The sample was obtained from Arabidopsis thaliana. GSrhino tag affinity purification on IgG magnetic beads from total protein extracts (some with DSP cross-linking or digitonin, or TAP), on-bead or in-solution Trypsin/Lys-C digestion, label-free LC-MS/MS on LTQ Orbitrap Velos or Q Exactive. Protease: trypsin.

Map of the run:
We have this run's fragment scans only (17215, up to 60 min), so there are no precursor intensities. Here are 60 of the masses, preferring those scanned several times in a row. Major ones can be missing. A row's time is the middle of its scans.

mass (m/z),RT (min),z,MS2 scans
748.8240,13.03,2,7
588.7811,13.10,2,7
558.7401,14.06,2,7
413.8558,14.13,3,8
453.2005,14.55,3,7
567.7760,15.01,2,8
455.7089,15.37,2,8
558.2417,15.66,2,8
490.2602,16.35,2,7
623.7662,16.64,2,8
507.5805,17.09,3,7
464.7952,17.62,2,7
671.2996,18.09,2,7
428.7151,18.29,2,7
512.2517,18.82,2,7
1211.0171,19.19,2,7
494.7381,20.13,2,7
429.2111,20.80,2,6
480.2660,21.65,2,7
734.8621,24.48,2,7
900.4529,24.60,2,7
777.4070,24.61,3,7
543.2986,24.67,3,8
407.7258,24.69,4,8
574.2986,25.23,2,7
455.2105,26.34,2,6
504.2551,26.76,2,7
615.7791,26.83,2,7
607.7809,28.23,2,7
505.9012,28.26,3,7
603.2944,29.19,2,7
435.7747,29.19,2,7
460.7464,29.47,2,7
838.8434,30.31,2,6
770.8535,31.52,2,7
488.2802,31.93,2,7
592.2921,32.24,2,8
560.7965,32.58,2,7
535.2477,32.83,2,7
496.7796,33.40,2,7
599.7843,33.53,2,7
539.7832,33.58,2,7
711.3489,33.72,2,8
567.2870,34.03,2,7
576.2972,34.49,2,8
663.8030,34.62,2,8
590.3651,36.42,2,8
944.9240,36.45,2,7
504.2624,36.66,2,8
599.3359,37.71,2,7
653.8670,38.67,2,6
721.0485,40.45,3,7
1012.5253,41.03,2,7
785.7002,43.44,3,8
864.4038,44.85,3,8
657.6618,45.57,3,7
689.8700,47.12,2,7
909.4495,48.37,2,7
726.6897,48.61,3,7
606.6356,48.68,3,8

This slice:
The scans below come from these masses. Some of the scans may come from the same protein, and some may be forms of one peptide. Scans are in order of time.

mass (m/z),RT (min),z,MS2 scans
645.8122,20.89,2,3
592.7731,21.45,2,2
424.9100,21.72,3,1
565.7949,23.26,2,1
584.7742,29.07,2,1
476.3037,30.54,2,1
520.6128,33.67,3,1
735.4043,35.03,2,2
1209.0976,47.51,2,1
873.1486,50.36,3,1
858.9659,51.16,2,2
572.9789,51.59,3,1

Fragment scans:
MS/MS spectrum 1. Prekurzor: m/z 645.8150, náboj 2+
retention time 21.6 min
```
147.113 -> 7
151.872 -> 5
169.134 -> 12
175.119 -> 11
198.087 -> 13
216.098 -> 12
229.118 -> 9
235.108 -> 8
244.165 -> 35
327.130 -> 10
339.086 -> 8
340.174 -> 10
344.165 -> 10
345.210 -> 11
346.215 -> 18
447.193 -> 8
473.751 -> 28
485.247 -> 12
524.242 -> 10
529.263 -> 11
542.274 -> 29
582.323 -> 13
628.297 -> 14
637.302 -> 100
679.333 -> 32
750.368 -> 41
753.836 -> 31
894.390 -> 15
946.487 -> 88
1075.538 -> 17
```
Best match: QSEPVAHGFYR - 0.99
Source protein: Ribosomal RNA-processing 7 protein (RRP7, A0A1P8BGF0)
Identified fragments: y1 = 175.119 | b2-H2O = 198.087 | b2 = 216.098 | b3-H2O = 327.130 | y5²⁺ = 340.174 | y8²⁺ = 473.751 | y3 = 485.247 | b5-NH3 = 524.242 | y9-H2O²⁺ = 529.263 | y4 = 542.274 | prec-NH3²⁺ = 637.302 | y5 = 679.333 | y6 = 750.368 | y8 = 946.487 | y9 = 1075.538

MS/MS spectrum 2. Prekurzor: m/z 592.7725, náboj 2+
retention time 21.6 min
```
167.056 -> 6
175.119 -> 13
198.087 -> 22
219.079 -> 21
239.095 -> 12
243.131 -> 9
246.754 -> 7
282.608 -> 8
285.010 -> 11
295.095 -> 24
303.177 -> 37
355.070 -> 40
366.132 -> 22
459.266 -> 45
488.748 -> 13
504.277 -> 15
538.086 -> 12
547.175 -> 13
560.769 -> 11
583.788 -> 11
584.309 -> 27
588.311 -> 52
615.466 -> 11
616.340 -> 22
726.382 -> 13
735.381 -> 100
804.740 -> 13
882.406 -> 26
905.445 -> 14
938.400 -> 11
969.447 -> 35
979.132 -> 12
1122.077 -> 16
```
Best match: GSASM[Oxidation]FEGVGAR - 0.99
Source protein: DEAD-box ATP-dependent RNA helicase 9, mitochondrial (RH9, Q9LUW6)
Identified fragments: y1 = 175.119 | b3-H2O = 198.087 | y3 = 303.177 | y5 = 459.266 | y6 = 588.311 | y7 = 735.381 | y8 = 882.406 | y9-CH4SO = 905.445 | y9 = 969.447

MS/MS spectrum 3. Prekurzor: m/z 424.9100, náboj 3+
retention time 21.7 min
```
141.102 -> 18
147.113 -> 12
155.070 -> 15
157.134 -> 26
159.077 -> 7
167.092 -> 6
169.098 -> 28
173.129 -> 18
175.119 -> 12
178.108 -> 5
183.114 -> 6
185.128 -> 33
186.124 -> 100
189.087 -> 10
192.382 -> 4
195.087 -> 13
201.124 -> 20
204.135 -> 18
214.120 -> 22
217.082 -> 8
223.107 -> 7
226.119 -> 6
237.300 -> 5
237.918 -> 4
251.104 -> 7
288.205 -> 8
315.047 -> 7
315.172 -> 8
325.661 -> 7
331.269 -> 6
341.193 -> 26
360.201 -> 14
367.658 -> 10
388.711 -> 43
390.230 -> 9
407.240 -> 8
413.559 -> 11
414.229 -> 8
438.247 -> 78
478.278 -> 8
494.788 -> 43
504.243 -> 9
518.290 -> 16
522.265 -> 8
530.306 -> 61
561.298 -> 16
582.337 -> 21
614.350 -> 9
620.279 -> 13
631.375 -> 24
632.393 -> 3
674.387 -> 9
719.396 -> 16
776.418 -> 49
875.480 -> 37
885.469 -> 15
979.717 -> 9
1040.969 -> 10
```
Best match: NVALVGHLQHGK - 0.99
Source protein: 110 kDa U5 small nuclear ribonucleoprotein component CLO (CLO, Q9LNC5) (or a close relative)
Identified fragments: y1 = 147.113 | internal AL-CO = 157.134 | internal GH-CO = 167.092 | internal AL = 185.128 | a2 = 186.124 | internal GH = 195.087 | y2 = 204.135 | b2 = 214.120 | y3 = 341.193 | y6²⁺ = 360.201 | y7²⁺ = 388.711 | internal LVGH = 407.240 | y8²⁺ = 438.247 | y9²⁺ = 494.788 | y10²⁺ = 530.306 | y5 = 582.337 | y6 = 719.396 | y7 = 776.418 | y8 = 875.480

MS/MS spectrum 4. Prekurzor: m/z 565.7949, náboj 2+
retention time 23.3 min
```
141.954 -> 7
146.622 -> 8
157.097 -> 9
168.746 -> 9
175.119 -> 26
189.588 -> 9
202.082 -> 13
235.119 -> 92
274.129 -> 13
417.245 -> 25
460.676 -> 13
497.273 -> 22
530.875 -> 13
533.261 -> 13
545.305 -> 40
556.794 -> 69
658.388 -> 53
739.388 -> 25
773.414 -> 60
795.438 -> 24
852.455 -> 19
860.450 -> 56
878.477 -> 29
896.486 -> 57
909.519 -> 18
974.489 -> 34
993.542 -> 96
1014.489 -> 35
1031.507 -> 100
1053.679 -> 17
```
Best match: VGNSDLQLER - 0.99
Source protein: Tubulin beta-6 chain (TUBB6, P29514)
Identified fragments: b2 = 157.097 | y1 = 175.119 | internal NS = 202.082 | y3 = 417.245 | y4 = 545.305 | prec-H2O²⁺ = 556.794 | y5 = 658.388 | y6 = 773.414 | y7 = 860.450 | y8 = 974.489 | y9-NH3 = 1014.489 | y9 = 1031.507

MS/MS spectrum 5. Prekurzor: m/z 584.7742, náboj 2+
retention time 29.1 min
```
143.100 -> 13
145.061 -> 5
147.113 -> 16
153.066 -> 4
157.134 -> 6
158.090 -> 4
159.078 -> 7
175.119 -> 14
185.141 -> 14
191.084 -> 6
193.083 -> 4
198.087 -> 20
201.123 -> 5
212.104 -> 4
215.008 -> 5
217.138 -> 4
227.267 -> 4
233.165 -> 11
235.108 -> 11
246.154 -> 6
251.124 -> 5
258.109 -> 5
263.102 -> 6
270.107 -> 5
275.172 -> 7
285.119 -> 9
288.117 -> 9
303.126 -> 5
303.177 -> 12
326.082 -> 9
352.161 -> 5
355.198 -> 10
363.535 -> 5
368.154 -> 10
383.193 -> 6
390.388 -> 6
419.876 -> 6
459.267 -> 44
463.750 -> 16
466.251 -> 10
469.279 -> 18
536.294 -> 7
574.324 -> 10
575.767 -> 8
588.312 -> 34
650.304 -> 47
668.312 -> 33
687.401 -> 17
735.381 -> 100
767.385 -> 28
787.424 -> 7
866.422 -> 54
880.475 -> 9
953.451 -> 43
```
Relative to scan 2, this peptide measures about 16.00 Da lighter. Recurring here: that scan's y1, y3, y5, y6 and y7. Moved by the same mass: that scan's y8 to 866.422, y9 to 953.451.
Best match: GSASMFEGVGAR - 0.99
Source protein: DEAD-box ATP-dependent RNA helicase 9, mitochondrial (RH9, Q9LUW6)
Identified fragments: b2 = 145.061 | y1-NH3 = 158.090 | internal SA = 159.078 | y1 = 175.119 | b3-H2O = 198.087 | y2 = 246.154 | b4-H2O = 285.119 | b4 = 303.126 | y3 = 303.177 | y5 = 459.267 | prec-H2O²⁺ = 575.767 | y6 = 588.312 | y7 = 735.381 | y8 = 866.422 | y9 = 953.451

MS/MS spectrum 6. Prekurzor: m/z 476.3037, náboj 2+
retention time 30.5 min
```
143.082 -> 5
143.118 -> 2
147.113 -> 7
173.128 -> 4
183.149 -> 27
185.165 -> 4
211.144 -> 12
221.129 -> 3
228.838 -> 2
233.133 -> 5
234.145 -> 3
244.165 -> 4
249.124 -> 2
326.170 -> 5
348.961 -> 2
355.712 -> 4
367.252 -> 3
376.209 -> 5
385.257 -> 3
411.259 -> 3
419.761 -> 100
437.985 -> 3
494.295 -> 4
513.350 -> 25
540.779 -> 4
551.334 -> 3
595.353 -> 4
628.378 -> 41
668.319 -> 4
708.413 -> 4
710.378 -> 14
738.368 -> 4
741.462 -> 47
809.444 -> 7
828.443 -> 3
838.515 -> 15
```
Best match: LPLDLRPK - 0.98
Source protein: Large ribosomal subunit protein uL29z (RPL35A, Q9SF53) (or a close relative)
Identified fragments: y1 = 147.113 | a2 = 183.149 | b2 = 211.144 | y2 = 244.165 | internal PLD = 326.170 | y7²⁺ = 419.761 | y4 = 513.350 | internal PLDLR = 595.353 | y5 = 628.378 | y6 = 741.462 | y7 = 838.515

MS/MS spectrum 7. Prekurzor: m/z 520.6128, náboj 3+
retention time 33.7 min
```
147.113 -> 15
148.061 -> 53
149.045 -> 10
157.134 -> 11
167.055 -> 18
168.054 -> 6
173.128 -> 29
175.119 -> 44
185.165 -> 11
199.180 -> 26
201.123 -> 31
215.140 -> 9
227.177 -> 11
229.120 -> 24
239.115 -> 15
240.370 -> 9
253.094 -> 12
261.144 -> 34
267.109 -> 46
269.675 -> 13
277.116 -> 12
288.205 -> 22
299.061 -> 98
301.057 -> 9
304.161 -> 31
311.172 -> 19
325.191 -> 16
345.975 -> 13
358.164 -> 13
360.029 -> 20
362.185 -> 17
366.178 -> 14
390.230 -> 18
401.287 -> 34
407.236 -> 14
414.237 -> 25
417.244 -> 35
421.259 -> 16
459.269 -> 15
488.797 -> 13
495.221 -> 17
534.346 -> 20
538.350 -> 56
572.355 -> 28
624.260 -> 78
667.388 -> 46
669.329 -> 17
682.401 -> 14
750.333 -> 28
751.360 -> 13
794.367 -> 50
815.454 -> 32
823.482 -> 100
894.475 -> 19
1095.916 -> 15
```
Best match: HEVEEIGVEHLLR - 0.99
Source protein: 26S proteasome non-ATPase regulatory subunit 7 homolog A (RPN8A, O24412) (or a close relative)
Identified fragments: y1 = 175.119 | a2 = 239.115 | b2 = 267.109 | y4²⁺ = 269.675 | y2 = 288.205 | y5-H2O²⁺ = 325.191 | b3 = 366.178 | y3 = 401.287 | b4 = 495.221 | y4 = 538.350 | b5 = 624.260 | y5 = 667.388 | b7 = 794.367 | y7 = 823.482

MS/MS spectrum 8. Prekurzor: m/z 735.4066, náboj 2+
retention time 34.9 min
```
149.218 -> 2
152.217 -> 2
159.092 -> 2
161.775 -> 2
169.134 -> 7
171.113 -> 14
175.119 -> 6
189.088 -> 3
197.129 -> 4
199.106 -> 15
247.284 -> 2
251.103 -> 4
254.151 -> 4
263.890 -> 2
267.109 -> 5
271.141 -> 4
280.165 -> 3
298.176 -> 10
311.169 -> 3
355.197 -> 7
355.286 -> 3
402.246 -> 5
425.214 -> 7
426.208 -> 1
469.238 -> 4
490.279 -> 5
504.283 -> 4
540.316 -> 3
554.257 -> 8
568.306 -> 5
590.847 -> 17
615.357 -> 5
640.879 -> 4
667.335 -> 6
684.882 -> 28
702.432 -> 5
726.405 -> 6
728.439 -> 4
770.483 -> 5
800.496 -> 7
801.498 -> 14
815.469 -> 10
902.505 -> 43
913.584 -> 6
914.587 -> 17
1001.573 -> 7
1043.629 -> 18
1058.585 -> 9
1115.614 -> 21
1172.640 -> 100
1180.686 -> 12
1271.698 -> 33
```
Best match: TPVGGGVSSLNVNLR - 0.99
Source protein: Isocitrate dehydrogenase [NAD] regulatory subunit 2, mitochondrial (IDH2, P93032)
Identified fragments: internal PV-CO = 169.134 | a2 = 171.113 | y1 = 175.119 | internal PV = 197.129 | b2 = 199.106 | internal PVG = 254.151 | internal VGGG = 271.141 | b3-H2O = 280.165 | b3 = 298.176 | internal PVGG = 311.169 | b4 = 355.197 | y3 = 402.246 | b6 = 469.238 | a7 = 540.316 | b7 = 568.306 | y5 = 615.357 | y14²⁺ = 684.882 | prec-H2O²⁺ = 726.405 | y6 = 728.439 | y7 = 815.469 | y8 = 902.505 | y9 = 1001.573 | y10 = 1058.585 | y11 = 1115.614 | y12 = 1172.640 | y13 = 1271.698

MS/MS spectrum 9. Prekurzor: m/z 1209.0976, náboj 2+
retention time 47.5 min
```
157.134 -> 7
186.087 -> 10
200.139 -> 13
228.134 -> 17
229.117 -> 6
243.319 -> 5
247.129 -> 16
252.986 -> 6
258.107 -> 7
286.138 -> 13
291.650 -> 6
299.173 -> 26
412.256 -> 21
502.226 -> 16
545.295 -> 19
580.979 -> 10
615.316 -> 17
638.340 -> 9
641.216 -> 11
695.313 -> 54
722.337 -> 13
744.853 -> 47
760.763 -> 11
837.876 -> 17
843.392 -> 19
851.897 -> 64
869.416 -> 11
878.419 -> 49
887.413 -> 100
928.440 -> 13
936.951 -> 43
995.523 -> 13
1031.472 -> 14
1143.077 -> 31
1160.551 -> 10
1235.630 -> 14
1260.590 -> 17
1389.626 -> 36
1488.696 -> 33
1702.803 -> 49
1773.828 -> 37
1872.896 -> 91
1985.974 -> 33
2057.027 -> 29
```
Best match: RTEDLGGNSTTQEVVDAVIANLD - 0.99
Source protein: Isocitrate dehydrogenase [NAD] regulatory subunit 2, mitochondrial (IDH2, P93032)
Identified fragments: internal AN = 186.087 | internal NL-CO = 200.139 | internal NL = 228.134 | y2-H2O = 229.117 | y2 = 247.129 | internal QE = 258.107 | internal DLG = 286.138 | internal IAN = 299.173 | internal IANL = 412.256 | b4 = 502.226 | y5 = 545.295 | b5 = 615.316 | b13²⁺ = 695.313 | b14²⁺ = 744.853 | b8 = 843.392 | b16²⁺ = 851.897 | b17-H2O²⁺ = 878.419 | b17²⁺ = 887.413 | b18-NH3²⁺ = 928.440 | b18²⁺ = 936.951 | b10 = 1031.472 | b12 = 1260.590 | b13 = 1389.626 | b14 = 1488.696 | b16 = 1702.803 | b17 = 1773.828 | b18 = 1872.896 | b19 = 1985.974 | b20 = 2057.027

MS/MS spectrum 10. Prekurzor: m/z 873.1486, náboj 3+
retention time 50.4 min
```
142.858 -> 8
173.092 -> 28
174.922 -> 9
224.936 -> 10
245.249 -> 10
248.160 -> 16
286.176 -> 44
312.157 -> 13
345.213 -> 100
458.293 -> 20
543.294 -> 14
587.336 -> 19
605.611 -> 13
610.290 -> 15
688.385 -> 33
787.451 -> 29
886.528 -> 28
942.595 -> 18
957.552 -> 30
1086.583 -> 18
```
Best match: TALVDAASVSSLLTTTEAVVTEIPTK - 0.90
Source protein: Chaperonin CPN60-like 1, mitochondrial (At2g33210, Q8L7B5)
Identified fragments: b2 = 173.092 | y2 = 248.160 | b3 = 286.176 | y3 = 345.213 | y4 = 458.293 | y5 = 587.336 | y6 = 688.385 | y7 = 787.451 | y8 = 886.528 | y9 = 957.552 | y10 = 1086.583

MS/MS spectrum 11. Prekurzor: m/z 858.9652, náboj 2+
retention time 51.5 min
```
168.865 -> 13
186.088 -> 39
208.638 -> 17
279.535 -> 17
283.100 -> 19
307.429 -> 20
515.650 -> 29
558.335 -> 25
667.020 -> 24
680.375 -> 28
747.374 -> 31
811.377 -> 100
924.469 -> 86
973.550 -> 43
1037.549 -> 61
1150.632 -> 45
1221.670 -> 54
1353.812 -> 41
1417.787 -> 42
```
Best match: NANPVALLLSSAMM[Oxidation]LR - 0.50 or NANPVALLLSSAM[Oxidation]MLR - 0.40
Same sequence; the site is what is uncertain.
Source protein: Isocitrate dehydrogenase [NAD] regulatory subunit 2, mitochondrial (IDH2, P93032)
Identified fragments for the first candidate: b2 = 186.088 | b3-NH3 = 283.100 | b7 = 680.375 | y7 = 811.377 | y8 = 924.469 | y9-CH4SO = 973.550 | y9 = 1037.549 | y10 = 1150.632 | y11 = 1221.670 | y13 = 1417.787

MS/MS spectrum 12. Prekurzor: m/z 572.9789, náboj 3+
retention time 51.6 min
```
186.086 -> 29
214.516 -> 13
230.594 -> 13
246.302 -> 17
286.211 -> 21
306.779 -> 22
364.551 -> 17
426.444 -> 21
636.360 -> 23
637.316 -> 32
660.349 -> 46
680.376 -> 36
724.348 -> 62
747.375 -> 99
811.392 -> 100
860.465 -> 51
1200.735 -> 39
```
Best match: NANPVALLLSSAM[Oxidation]MLR - 0.50 or NANPVALLLSSAMM[Oxidation]LR - 0.40
Same sequence; the site is what is uncertain.
Source protein: Isocitrate dehydrogenase [NAD] regulatory subunit 2, mitochondrial (IDH2, P93032)
Identified fragments for the first candidate: b2 = 186.086 | y5 = 637.316 | y6-CH4SO = 660.349 | b7 = 680.376 | y6 = 724.348 | y7 = 811.392 | y8-CH4SO = 860.465

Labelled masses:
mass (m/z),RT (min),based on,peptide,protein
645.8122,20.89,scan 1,QSEPVAHGFYR,RRP7
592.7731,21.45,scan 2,GSASM[Oxidation]FEGVGAR,RH9
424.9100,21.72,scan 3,NVALVGHLQHGK,CLO (or a close relative)
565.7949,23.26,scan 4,VGNSDLQLER,TUBB6
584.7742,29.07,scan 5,GSASMFEGVGAR,RH9
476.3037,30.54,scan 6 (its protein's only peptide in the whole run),LPLDLRPK,RPL35A (or a close relative) (rests on one peptide)
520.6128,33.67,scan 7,HEVEEIGVEHLLR,RPN8A (or a close relative)
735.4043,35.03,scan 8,TPVGGGVSSLNVNLR,IDH2
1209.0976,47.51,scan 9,RTEDLGGNSTTQEVVDAVIANLD,IDH2
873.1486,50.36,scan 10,TALVDAASVSSLLTTTEAVVTEIPTK,At2g33210
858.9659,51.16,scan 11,NANPVALLLSSAMM[Oxidation]LR (site uncertain),IDH2
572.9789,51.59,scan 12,NANPVALLLSSAM[Oxidation]MLR (site uncertain),IDH2

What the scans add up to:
- Scans 8, 9, 11 and 12: 3 peptides of Isocitrate dehydrogenase [NAD] regulatory subunit 2, mitochondrial (IDH2, P93032). These scans cover residues 102-116, 305-320 and 345-367 of its 367 residues.